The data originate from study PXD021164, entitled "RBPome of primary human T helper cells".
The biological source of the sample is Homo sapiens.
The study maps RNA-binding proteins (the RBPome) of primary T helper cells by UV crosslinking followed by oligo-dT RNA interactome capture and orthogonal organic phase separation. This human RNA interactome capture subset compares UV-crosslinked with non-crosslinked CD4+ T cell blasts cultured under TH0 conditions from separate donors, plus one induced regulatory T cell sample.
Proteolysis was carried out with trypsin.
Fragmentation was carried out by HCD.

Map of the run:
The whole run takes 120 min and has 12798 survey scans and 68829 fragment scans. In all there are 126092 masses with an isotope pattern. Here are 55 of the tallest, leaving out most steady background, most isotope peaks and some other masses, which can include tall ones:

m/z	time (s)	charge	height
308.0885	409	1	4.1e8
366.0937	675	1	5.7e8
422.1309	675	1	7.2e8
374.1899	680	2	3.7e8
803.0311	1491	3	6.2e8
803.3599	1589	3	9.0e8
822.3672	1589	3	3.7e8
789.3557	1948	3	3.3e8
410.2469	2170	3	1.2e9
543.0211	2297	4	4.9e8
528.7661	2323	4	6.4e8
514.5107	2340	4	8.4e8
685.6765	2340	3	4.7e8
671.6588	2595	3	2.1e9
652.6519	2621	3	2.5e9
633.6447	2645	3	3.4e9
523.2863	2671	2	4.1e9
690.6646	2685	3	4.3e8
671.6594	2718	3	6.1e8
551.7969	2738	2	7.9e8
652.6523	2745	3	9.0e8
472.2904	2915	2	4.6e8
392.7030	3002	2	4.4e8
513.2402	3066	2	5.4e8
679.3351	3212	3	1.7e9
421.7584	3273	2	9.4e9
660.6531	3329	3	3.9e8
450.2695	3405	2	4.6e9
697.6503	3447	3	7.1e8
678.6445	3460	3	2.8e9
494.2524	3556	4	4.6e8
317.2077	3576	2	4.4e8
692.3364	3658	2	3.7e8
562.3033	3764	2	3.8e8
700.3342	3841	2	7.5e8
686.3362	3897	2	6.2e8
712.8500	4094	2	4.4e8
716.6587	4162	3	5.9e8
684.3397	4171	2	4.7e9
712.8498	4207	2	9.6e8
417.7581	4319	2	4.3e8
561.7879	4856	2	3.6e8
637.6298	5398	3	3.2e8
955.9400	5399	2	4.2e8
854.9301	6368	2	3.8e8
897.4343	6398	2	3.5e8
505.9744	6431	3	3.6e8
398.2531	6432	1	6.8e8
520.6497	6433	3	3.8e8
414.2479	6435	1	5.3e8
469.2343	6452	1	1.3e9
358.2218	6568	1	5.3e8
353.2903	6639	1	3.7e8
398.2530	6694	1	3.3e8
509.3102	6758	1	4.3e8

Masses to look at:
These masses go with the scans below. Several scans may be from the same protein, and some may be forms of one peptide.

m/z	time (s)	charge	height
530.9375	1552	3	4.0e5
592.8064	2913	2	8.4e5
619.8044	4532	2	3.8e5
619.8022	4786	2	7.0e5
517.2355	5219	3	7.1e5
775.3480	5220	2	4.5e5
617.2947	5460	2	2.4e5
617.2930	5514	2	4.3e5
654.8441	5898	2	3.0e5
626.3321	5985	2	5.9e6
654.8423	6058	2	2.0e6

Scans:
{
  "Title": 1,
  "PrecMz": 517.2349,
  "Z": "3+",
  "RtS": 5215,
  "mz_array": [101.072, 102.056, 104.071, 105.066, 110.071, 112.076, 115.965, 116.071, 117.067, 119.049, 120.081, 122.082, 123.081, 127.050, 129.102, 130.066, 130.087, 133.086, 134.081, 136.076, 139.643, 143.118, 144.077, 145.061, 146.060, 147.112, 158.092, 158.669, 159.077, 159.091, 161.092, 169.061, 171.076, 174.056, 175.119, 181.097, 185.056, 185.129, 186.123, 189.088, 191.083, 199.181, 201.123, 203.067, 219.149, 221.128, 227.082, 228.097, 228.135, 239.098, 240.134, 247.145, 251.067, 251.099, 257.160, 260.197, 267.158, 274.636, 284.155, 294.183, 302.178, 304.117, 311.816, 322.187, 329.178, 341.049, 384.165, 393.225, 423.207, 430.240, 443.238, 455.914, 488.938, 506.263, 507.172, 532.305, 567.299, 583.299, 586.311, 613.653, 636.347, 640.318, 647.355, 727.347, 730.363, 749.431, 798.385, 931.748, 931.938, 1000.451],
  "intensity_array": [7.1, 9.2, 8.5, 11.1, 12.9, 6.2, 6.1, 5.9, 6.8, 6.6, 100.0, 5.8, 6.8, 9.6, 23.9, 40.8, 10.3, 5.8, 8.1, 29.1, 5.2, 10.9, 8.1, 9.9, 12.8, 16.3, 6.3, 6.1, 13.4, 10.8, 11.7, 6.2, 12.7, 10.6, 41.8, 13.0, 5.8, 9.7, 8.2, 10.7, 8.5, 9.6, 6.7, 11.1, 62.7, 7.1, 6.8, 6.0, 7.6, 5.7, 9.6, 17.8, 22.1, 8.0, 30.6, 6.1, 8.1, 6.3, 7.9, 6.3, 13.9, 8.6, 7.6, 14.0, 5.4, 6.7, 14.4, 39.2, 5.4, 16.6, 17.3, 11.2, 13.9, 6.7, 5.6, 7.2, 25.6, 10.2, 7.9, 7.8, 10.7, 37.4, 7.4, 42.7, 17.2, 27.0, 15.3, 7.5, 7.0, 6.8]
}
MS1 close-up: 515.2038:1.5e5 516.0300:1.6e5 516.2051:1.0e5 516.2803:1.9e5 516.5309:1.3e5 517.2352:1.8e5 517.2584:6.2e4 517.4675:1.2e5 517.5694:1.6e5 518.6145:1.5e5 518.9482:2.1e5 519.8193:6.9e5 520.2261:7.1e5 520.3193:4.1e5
Leading candidate: VFTSDSDASGW[Trp->Kynurenin]AFR [high, 90%]
Source protein: Zinc finger CCCH domain-containing protein 7B (ZC3H7B, Q9UGR2)
What each peak is: {"120.081": "imm. F", "158.092": "y1-NH3", "159.091": "imm. W", "175.119": "y1", "219.149": "a2", "247.145": "b2", "322.187": "y2", "393.225": "y3", "583.299": "y4", "640.318": "y5", "727.347": "y6", "798.385": "y7", "1000.451": "y9"}

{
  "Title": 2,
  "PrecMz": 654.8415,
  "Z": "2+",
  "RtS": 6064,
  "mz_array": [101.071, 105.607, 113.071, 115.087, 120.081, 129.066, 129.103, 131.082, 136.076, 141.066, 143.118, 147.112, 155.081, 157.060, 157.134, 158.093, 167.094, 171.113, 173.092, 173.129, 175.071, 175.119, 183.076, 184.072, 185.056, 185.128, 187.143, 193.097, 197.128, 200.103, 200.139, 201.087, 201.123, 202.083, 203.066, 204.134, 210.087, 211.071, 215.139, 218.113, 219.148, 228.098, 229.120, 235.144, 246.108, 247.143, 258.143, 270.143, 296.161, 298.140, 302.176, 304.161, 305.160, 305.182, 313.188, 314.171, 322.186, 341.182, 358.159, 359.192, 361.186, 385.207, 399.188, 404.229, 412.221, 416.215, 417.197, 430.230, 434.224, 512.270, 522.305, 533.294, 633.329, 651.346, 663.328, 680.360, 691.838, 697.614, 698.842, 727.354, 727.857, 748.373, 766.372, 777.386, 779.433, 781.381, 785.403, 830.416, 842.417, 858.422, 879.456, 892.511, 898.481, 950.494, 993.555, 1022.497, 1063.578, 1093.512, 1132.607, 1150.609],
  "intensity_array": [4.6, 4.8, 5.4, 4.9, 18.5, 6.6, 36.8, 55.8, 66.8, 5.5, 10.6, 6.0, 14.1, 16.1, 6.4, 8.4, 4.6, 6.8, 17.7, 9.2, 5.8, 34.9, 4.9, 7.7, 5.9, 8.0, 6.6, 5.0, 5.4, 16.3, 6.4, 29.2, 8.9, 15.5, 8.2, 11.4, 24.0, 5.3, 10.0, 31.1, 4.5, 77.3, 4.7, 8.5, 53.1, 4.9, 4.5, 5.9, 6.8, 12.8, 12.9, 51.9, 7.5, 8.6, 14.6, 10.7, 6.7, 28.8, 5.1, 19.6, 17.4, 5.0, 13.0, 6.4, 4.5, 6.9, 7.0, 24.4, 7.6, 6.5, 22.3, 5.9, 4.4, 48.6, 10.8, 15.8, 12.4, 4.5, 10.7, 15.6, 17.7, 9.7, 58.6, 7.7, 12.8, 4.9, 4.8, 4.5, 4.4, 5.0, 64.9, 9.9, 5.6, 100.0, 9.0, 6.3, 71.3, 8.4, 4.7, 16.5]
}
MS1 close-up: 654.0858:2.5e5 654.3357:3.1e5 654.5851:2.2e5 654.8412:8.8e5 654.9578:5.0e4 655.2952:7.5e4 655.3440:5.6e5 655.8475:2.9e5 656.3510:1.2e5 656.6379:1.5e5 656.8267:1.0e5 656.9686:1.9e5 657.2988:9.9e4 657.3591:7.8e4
Leading candidate: [Carbamidomethyl]-TSLALDESLFR [high, 85%]
Source protein: Polyadenylate-binding protein 2 (PABPN1, Q86U42) (or a close relative)
What each peak is: {"120.081": "imm. F", "131.082": "a1", "157.134": "int. LA-CO", "158.093": "y1-NH3", "173.129": "int. SL-CO", "175.119": "y1", "185.128": "int. LA", "201.123": "int. SL", "218.113": "a2", "228.098": "b2-H2O", "229.120": "int. LD", "246.108": "b2", "305.160": "y2-NH3", "322.186": "y2", "341.182": "b3-H2O", "358.159": "int. LDE", "359.192": "b3", "412.221": "b4-H2O", "430.230": "b4", "522.305": "y4", "633.329": "y5-H2O", "651.346": "y5", "766.372": "y6", "879.456": "y7", "950.494": "y8", "1063.578": "y9", "1132.607": "y10-H2O", "1150.609": "y10"}

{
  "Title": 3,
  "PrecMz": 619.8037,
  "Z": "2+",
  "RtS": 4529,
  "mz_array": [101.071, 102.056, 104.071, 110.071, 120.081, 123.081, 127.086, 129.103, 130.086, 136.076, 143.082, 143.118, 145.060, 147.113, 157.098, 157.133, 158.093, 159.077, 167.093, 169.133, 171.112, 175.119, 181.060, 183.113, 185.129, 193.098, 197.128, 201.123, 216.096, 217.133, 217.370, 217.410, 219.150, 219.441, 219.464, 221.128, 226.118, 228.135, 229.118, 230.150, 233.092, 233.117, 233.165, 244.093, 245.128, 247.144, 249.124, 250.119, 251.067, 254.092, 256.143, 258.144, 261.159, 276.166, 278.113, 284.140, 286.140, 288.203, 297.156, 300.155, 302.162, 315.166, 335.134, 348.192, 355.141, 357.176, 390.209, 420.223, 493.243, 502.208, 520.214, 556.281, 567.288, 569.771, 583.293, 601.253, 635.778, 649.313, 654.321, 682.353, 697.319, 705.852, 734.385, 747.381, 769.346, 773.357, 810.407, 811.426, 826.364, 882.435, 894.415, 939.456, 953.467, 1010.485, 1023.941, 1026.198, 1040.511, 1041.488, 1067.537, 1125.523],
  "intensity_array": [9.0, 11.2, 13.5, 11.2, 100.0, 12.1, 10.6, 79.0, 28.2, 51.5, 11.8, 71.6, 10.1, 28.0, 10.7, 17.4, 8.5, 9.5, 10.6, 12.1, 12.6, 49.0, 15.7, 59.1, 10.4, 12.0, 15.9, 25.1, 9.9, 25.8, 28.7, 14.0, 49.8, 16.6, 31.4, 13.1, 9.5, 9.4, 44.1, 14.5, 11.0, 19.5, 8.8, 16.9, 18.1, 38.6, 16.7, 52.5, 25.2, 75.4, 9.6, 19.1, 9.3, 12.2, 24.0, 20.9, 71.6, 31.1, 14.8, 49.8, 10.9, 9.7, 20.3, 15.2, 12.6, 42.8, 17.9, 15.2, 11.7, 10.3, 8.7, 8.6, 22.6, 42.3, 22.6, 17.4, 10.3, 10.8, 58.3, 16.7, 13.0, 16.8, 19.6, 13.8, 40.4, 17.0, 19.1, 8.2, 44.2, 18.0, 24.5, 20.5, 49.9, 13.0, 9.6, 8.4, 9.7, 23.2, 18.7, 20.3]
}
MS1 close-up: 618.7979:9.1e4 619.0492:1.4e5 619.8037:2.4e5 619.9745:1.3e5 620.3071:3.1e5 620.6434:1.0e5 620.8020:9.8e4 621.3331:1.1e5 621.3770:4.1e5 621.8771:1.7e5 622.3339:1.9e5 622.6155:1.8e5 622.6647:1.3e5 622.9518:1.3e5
Leading candidate: [Carbamidomethyl]-LDALDSFGSTR [very low, 35%]; LD[Carbamidomethyl]ALDSFGSTR [very low, 30%]; LDALD[Carbamidomethyl]SFGSTR [very low, 5%]
The site of the modification is ambiguous.
Source protein: Zinc finger CCCH domain-containing protein 7B (ZC3H7B, Q9UGR2), if the peptide is right
What each peak is, taking the likeliest candidate: {"120.081": "imm. F", "143.118": "a1", "158.093": "y1-NH3", "171.112": "b1", "175.119": "y1", "258.144": "a2", "276.166": "y2", "286.140": "b2", "300.155": "int. DAL", "357.176": "b3", "420.223": "y4", "567.288": "y5", "654.321": "y6", "769.346": "y7", "882.435": "y8", "953.467": "y9"}

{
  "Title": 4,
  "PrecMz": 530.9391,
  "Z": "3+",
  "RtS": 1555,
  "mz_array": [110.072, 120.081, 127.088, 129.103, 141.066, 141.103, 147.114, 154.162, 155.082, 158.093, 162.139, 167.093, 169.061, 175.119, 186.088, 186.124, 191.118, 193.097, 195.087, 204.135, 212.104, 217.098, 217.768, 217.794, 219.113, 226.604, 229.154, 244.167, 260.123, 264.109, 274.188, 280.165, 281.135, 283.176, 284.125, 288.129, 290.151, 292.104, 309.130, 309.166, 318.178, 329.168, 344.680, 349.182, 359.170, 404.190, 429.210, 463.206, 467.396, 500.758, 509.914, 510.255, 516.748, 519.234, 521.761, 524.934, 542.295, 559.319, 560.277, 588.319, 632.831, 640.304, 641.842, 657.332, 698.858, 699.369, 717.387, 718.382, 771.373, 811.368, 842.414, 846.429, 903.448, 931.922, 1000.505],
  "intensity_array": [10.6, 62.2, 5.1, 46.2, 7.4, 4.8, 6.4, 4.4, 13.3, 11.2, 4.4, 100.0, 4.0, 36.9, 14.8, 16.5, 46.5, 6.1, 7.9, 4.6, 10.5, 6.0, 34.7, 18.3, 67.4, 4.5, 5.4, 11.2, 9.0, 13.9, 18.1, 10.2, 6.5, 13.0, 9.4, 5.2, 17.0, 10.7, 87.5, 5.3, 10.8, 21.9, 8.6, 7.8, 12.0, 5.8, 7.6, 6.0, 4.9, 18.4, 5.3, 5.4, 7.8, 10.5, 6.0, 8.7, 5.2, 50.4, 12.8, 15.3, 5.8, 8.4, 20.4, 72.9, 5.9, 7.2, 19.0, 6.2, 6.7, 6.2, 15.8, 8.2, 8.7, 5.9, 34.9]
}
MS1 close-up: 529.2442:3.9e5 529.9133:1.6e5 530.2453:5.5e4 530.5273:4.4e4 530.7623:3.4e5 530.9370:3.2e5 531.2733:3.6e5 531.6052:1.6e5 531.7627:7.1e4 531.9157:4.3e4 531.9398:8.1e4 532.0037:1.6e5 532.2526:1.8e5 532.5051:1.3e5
Leading candidate: H[Carbamidomethyl]NPGKPGEGTPISSR [moderate, 65%]; [Carbamidomethyl]-HNPGKPGEGTPISSR [very low, 25%]
The site of the modification is ambiguous.
Source protein: Zinc finger CCCH domain-containing protein 7B (ZC3H7B, Q9UGR2)
What each peak is, taking the likeliest candidate: {"110.072": "imm. H", "127.088": "int. PG-CO", "155.082": "int. PG", "158.093": "y1-NH3", "167.093": "a1", "175.119": "y1", "186.124": "int. GK", "212.104": "int. NP", "280.165": "y5++", "281.135": "a2", "283.176": "int. PGK", "284.125": "int. PGE", "292.104": "b2-NH3", "309.130": "b2", "344.680": "b6++", "349.182": "y3", "463.206": "b4", "500.758": "y10++", "516.748": "b10++", "524.934": "precursor-H2O+++", "542.295": "y5-NH3", "559.319": "y5", "632.831": "y13-H2O++", "641.842": "y13++", "698.858": "y14++", "717.387": "y7", "846.429": "y8", "903.448": "y9", "1000.505": "y10"}

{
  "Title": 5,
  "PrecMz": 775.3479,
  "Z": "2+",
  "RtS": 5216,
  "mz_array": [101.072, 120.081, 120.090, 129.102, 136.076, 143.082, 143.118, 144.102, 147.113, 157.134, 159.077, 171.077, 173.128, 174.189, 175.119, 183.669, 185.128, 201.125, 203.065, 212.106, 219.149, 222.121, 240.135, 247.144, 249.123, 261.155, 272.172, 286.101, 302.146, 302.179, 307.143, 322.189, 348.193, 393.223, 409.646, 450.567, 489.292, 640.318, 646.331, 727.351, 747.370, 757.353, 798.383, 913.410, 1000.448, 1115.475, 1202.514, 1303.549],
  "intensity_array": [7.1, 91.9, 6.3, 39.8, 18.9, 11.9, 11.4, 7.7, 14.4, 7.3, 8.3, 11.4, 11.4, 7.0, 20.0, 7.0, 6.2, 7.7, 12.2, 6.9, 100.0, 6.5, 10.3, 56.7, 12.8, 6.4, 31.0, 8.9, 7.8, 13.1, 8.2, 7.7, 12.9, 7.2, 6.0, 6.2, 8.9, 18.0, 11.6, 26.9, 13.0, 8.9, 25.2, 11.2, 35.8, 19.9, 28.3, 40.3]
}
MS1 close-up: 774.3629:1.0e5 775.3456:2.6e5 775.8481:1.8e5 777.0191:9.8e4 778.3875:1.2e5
The same neutral mass as scan 1, at another charge and at about the same time. Shared peaks include that scan's b2, y1, y2, y3, y5, y6, y7 and y9.
Leading candidate: VFTSDSDASGW[Trp->Kynurenin]AFR [high, 90%]
Source protein: Zinc finger CCCH domain-containing protein 7B (ZC3H7B, Q9UGR2)
What each peak is: {"120.081": "imm. F", "159.077": "int. AS", "175.119": "y1", "203.065": "int. SD", "219.149": "a2", "247.144": "b2", "249.123": "int. FT", "322.189": "y2", "348.193": "b3", "393.223": "y3", "640.318": "y5", "727.351": "y6", "798.383": "y7", "913.410": "y8", "1000.448": "y9", "1115.475": "y10", "1202.514": "y11", "1303.549": "y12"}

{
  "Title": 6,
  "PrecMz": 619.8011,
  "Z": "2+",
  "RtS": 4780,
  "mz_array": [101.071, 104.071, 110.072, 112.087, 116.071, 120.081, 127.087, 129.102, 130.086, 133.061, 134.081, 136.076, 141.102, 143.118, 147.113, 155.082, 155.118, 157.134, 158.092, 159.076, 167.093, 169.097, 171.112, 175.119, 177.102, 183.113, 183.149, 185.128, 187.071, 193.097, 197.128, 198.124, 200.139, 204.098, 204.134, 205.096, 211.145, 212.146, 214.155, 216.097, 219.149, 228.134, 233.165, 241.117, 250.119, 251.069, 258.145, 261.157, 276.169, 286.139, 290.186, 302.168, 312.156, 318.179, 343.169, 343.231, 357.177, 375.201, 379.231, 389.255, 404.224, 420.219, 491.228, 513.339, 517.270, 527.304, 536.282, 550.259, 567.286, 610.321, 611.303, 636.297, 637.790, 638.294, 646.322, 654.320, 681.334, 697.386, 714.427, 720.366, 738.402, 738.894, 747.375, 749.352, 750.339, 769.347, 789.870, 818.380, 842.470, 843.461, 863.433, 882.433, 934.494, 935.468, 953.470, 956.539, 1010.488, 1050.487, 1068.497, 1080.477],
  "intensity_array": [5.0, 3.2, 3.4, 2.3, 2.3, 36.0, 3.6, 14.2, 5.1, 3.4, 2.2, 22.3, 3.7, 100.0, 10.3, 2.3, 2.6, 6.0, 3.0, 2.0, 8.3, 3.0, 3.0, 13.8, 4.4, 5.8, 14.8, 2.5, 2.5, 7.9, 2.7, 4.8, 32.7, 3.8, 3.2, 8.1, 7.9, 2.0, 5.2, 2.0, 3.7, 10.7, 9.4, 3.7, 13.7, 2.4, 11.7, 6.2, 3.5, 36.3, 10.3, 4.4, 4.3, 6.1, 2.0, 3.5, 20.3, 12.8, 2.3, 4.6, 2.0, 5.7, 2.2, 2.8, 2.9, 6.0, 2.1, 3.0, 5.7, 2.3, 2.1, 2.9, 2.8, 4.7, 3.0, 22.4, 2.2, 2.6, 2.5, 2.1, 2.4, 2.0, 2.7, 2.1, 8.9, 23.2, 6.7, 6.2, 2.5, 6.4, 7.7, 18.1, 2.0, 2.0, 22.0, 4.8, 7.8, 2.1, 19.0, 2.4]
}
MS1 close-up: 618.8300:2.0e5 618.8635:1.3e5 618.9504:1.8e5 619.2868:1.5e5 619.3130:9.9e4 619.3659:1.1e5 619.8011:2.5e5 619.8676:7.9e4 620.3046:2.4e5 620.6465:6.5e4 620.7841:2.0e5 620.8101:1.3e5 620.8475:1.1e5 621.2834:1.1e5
Leading candidate: [Carbamidomethyl]-LDALDSFGSTR [high, 85%]
Source protein: Zinc finger CCCH domain-containing protein 7B (ZC3H7B, Q9UGR2)
What each peak is: {"112.087": "imm. R-NH3", "120.081": "imm. F", "143.118": "a1", "157.134": "int. AL-CO", "158.092": "y1-NH3", "159.076": "int. DA-CO", "171.112": "b1", "175.119": "y1", "177.102": "int. FG-CO", "185.128": "int. AL", "187.071": "int. DA", "205.096": "int. FG", "258.145": "a2", "276.169": "y2", "286.139": "b2", "357.177": "b3", "420.219": "y4", "550.259": "y5-NH3", "567.286": "y5", "654.320": "y6", "769.347": "y7", "882.433": "y8", "935.468": "y9-H2O", "953.470": "y9", "1050.487": "y10-H2O", "1068.497": "y10"}

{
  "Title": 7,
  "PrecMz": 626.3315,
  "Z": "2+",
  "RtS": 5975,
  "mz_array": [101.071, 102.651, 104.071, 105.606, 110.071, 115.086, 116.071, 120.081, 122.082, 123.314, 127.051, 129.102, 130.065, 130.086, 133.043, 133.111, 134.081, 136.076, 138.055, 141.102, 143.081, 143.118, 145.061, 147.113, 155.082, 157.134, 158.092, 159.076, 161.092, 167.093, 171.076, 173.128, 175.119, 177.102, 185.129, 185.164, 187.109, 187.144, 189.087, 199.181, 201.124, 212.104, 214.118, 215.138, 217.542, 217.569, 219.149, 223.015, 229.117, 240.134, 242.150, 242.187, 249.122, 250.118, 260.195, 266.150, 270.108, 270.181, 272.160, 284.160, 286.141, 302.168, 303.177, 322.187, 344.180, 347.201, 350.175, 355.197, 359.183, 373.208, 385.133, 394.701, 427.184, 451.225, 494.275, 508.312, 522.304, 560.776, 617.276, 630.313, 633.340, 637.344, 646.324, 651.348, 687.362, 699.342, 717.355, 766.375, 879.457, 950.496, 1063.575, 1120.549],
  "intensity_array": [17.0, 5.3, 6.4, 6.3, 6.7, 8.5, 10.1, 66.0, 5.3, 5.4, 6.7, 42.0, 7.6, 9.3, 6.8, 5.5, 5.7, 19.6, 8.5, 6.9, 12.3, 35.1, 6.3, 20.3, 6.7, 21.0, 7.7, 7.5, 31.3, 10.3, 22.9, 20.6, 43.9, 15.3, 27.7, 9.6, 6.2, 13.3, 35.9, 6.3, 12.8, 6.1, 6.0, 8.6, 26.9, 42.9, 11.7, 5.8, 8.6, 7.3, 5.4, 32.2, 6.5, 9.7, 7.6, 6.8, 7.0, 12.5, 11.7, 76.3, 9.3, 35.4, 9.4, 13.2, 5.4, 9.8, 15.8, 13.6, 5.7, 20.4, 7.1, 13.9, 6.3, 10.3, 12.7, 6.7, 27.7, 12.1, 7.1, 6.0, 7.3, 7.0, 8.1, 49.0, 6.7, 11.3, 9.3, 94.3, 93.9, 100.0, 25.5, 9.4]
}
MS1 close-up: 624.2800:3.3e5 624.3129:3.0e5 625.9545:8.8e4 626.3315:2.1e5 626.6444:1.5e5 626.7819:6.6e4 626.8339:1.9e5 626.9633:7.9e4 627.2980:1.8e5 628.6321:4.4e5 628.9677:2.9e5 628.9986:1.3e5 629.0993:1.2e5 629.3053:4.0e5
Against scan 2, the neutral mass is about 57.02 Da lighter. The peaks in common include that scan's y1, y2, y4, y5, y6, y7, y8 and y9. Moved by the same mass: scan 2's b2 to 189.087, b3 to 302.168, b4 to 373.208.
Leading candidate: TSLALDESLFR [very high, 99%]
Source protein: Polyadenylate-binding protein 2 (PABPN1, Q86U42) (or a close relative)
What each peak is: {"120.081": "imm. F", "157.134": "int. LA-CO", "158.092": "y1-NH3", "161.092": "a2", "171.076": "b2-H2O", "173.128": "int. SL-CO", "175.119": "y1", "185.129": "int. LA", "189.087": "b2", "201.124": "int. SL", "229.117": "int. LD", "272.160": "int. SLA", "284.160": "b3-H2O", "302.168": "b3", "322.187": "y2", "355.197": "b4-H2O", "373.208": "b4", "522.304": "y4", "633.340": "y5-H2O", "651.348": "y5", "766.375": "y6", "879.457": "y7", "950.496": "y8", "1063.575": "y9"}

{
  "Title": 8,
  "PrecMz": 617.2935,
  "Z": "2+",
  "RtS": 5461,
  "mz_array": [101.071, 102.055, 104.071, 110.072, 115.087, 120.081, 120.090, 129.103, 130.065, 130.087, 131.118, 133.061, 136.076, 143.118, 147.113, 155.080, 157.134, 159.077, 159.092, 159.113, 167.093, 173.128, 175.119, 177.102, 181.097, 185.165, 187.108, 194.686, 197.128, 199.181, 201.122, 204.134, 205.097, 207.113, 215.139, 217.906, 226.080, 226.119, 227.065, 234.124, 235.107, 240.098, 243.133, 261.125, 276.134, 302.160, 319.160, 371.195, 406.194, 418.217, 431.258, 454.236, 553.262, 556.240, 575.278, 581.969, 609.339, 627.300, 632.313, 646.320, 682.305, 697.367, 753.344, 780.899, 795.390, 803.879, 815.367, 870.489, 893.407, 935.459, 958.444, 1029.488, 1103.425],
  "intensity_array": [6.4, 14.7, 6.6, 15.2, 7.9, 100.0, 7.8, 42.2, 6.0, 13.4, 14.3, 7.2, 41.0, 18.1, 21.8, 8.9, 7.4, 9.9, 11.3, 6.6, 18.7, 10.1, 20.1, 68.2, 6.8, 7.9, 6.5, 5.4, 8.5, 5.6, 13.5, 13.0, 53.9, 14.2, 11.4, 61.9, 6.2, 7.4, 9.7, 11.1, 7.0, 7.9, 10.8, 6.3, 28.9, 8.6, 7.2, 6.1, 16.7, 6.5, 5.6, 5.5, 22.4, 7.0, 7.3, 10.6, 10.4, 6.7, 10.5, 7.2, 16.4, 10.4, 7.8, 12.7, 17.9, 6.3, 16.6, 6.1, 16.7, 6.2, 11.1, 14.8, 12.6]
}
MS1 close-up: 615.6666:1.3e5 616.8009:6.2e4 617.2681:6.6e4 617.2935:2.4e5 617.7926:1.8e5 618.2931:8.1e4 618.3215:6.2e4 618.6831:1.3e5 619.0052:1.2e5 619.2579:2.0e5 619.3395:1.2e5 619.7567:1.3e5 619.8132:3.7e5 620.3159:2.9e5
Leading candidate: GFAYIEFSD[Carbamidomethyl]K [moderate, 75%]
Source protein: Polyadenylate-binding protein 2 (PABPN1, Q86U42) (or a close relative), if the peptide is right
What each peak is: {"102.055": "imm. E", "120.081": "imm. F", "129.103": "y1-H2O", "130.087": "y1-NH3", "136.076": "imm. Y", "147.113": "y1", "177.102": "a2", "205.097": "b2", "207.113": "int. AY-CO", "215.139": "int. IE-CO", "235.107": "int. AY", "243.133": "int. IE", "276.134": "b3", "319.160": "y2", "406.194": "y3", "553.262": "y4", "682.305": "y5", "795.390": "y6", "958.444": "y7", "1029.488": "y8"}

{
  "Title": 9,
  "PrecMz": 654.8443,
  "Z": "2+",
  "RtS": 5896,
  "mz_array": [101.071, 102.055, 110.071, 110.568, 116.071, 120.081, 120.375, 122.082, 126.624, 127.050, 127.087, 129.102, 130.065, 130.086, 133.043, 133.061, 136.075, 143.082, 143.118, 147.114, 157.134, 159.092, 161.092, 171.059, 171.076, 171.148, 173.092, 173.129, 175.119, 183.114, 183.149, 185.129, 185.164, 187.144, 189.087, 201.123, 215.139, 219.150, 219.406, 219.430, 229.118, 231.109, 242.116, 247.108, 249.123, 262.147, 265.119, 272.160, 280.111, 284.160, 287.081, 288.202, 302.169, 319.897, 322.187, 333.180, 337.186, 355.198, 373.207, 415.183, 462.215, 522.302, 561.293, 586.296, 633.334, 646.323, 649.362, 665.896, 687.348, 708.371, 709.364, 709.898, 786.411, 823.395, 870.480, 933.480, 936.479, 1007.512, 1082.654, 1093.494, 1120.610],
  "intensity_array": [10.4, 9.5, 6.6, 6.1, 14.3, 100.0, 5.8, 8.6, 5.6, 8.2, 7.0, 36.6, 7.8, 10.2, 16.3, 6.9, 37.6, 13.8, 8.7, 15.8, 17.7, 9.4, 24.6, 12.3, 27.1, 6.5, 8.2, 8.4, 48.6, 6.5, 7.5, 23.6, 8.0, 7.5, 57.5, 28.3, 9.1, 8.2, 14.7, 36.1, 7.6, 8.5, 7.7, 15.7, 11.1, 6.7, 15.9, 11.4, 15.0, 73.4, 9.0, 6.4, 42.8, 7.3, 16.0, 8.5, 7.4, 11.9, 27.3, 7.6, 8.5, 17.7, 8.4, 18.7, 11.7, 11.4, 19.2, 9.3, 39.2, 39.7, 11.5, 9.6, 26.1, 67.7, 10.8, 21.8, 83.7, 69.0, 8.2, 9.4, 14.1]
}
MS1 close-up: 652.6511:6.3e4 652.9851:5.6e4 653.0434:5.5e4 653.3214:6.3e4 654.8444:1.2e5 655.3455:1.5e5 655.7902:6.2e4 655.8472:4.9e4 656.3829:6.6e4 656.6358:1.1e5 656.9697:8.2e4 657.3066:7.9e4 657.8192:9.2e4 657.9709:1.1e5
The same precursor as scan 2, but 3 min earlier. A modification may sit on another residue here, which would move the fragments between the two sites. The peaks in common include scan 2's y1, y2 and y4.
Leading candidate: TSLALDE[Carbamidomethyl]SLFR [moderate, 70%]; TSLALD[Carbamidomethyl]ESLFR [very low, 5%]
The site of the modification is ambiguous.
Source protein: Polyadenylate-binding protein 2 (PABPN1, Q86U42) (or a close relative), if the peptide is right
What each peak is, taking the likeliest candidate: {"120.081": "imm. F", "157.134": "int. LA-CO", "161.092": "a2", "171.076": "b2-H2O", "173.129": "int. SL-CO", "175.119": "y1", "183.114": "int. SL-H2O", "185.129": "int. LA", "189.087": "b2", "201.123": "int. SL", "229.118": "int. LD", "272.160": "int. SLA", "284.160": "b3-H2O", "302.169": "b3", "322.187": "y2", "355.198": "b4-H2O", "373.207": "b4", "415.183": "int. LDE[Carbamidomethyl]", "522.302": "y4", "646.323": "precursor-NH3++", "708.371": "y5", "823.395": "y6", "936.479": "y7", "1007.512": "y8", "1120.610": "y9"}

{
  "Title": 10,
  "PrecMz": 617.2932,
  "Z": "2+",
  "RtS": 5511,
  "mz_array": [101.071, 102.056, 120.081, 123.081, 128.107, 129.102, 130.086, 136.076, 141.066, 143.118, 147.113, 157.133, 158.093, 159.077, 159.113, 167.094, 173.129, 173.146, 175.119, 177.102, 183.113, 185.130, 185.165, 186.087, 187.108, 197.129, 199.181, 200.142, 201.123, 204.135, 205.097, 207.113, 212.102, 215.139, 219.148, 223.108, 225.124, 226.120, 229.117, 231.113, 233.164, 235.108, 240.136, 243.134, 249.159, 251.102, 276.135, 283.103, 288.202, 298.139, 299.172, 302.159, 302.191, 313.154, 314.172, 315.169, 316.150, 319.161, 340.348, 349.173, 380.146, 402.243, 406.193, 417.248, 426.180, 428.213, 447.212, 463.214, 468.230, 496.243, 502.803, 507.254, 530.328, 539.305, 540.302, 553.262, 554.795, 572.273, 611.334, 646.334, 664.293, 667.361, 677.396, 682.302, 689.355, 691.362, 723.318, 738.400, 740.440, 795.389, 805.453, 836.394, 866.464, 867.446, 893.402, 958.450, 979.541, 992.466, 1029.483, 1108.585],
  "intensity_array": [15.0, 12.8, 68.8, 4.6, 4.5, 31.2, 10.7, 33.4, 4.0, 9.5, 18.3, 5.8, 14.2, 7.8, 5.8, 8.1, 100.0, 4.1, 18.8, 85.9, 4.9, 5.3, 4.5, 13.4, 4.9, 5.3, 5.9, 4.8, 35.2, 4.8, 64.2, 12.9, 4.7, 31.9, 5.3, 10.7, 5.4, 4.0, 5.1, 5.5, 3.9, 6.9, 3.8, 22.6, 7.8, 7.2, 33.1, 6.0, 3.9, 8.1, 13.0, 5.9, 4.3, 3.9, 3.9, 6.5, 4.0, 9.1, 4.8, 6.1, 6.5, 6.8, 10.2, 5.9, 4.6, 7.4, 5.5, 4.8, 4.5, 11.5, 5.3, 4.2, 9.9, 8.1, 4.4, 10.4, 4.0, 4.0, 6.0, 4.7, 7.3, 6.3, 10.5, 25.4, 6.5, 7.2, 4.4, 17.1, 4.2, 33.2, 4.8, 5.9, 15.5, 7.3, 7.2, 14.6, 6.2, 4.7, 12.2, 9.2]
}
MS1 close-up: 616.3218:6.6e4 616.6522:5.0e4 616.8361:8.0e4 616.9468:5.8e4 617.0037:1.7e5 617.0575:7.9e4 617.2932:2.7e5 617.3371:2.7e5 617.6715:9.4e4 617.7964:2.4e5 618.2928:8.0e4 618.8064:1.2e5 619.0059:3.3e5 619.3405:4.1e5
Leading candidate: GFAYIEFSD[Carbamidomethyl]K [moderate, 75%]
Source protein: Polyadenylate-binding protein 2 (PABPN1, Q86U42) (or a close relative), if the peptide is right
What each peak is: {"102.056": "imm. E", "120.081": "imm. F", "129.102": "y1-H2O", "130.086": "y1-NH3", "136.076": "imm. Y", "147.113": "y1", "177.102": "a2", "205.097": "b2", "276.135": "b3", "319.161": "y2", "406.193": "y3", "553.262": "y4", "664.293": "y5-H2O", "682.302": "y5", "795.389": "y6", "958.450": "y7", "1029.483": "y8"}

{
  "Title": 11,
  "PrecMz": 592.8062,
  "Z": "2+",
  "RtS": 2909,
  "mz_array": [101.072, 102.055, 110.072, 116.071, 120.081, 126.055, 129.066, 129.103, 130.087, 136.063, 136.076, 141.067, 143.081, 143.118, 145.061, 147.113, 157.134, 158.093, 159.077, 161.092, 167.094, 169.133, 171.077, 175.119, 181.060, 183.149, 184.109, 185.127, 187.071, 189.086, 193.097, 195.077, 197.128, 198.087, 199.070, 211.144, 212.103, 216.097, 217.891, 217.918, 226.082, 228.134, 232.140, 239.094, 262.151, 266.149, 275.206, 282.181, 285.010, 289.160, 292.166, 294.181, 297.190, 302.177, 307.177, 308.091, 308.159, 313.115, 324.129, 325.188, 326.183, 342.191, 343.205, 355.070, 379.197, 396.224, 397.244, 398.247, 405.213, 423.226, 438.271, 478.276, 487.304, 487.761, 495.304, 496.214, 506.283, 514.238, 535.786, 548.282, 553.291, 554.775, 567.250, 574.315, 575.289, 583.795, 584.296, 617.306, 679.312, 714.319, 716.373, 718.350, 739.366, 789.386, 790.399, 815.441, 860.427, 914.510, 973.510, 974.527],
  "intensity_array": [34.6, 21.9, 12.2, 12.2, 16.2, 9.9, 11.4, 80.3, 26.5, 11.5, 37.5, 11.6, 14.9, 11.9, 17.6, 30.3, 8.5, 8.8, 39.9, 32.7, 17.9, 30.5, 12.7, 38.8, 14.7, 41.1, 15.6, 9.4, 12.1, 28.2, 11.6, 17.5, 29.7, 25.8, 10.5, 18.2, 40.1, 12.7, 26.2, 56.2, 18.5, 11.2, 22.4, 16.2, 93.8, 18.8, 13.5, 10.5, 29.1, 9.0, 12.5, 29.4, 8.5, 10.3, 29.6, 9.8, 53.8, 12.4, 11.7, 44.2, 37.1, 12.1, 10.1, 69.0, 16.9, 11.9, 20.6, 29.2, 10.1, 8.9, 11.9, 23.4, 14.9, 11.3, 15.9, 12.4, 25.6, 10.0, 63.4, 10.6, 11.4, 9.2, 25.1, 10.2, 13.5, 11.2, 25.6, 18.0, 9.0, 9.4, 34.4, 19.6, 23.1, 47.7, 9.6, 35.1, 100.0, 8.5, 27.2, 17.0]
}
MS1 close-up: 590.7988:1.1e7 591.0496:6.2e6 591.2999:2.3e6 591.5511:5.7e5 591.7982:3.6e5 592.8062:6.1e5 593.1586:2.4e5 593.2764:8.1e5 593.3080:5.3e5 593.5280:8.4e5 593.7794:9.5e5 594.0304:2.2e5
Leading candidate: NPLAATH[Carbamidomethyl]EFK [moderate, 75%]
Source protein: Zinc finger CCCH domain-containing protein 7B (ZC3H7B, Q9UGR2), if the peptide is right
What each peak is: {"102.055": "imm. E", "110.072": "imm. H", "120.081": "imm. F", "129.103": "y1-H2O", "130.087": "y1-NH3", "147.113": "y1", "184.109": "a2", "195.077": "b2-NH3", "212.103": "b2", "282.181": "int. PLA", "294.181": "y2", "297.190": "a3", "307.177": "b3-H2O", "308.159": "b3-NH3", "325.188": "b3", "379.197": "b4-NH3", "396.224": "b4", "405.213": "y3-H2O", "423.226": "y3", "496.214": "int. ATH[Carbamidomethyl]E", "535.786": "y9++", "583.795": "precursor-H2O++", "584.296": "precursor-NH3++", "617.306": "y4", "718.350": "y5", "789.386": "y6", "860.427": "y7", "973.510": "y8"}

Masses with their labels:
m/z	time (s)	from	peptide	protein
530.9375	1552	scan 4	H[Carbamidomethyl]NPGKPGEGTPISSR (site uncertain)	ZC3H7B
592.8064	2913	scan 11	NPLAATH[Carbamidomethyl]EFK (uncertain)	ZC3H7B, if the peptide is right
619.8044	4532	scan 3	[Carbamidomethyl]-LDALDSFGSTR (only a guess)	ZC3H7B, if the peptide is right
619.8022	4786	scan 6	[Carbamidomethyl]-LDALDSFGSTR	ZC3H7B
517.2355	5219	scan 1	VFTSDSDASGW[Trp->Kynurenin]AFR	ZC3H7B
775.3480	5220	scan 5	VFTSDSDASGW[Trp->Kynurenin]AFR	ZC3H7B
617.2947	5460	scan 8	GFAYIEFSD[Carbamidomethyl]K (uncertain)	PABPN1 (or a close relative), if the peptide is right
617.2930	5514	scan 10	GFAYIEFSD[Carbamidomethyl]K (uncertain)	PABPN1 (or a close relative), if the peptide is right
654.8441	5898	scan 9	TSLALDE[Carbamidomethyl]SLFR (uncertain)	PABPN1 (or a close relative), if the peptide is right
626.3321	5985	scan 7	TSLALDESLFR	PABPN1 (or a close relative)
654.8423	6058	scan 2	[Carbamidomethyl]-TSLALDESLFR	PABPN1 (or a close relative)

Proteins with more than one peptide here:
- Scans 1, 4, 5 and 6: 3 peptides of Zinc finger CCCH domain-containing protein 7B (ZC3H7B, Q9UGR2). These scans cover residues 359-369, 809-823 and 870-883 of its 977 residues. Scans 3 and 11 may belong here too.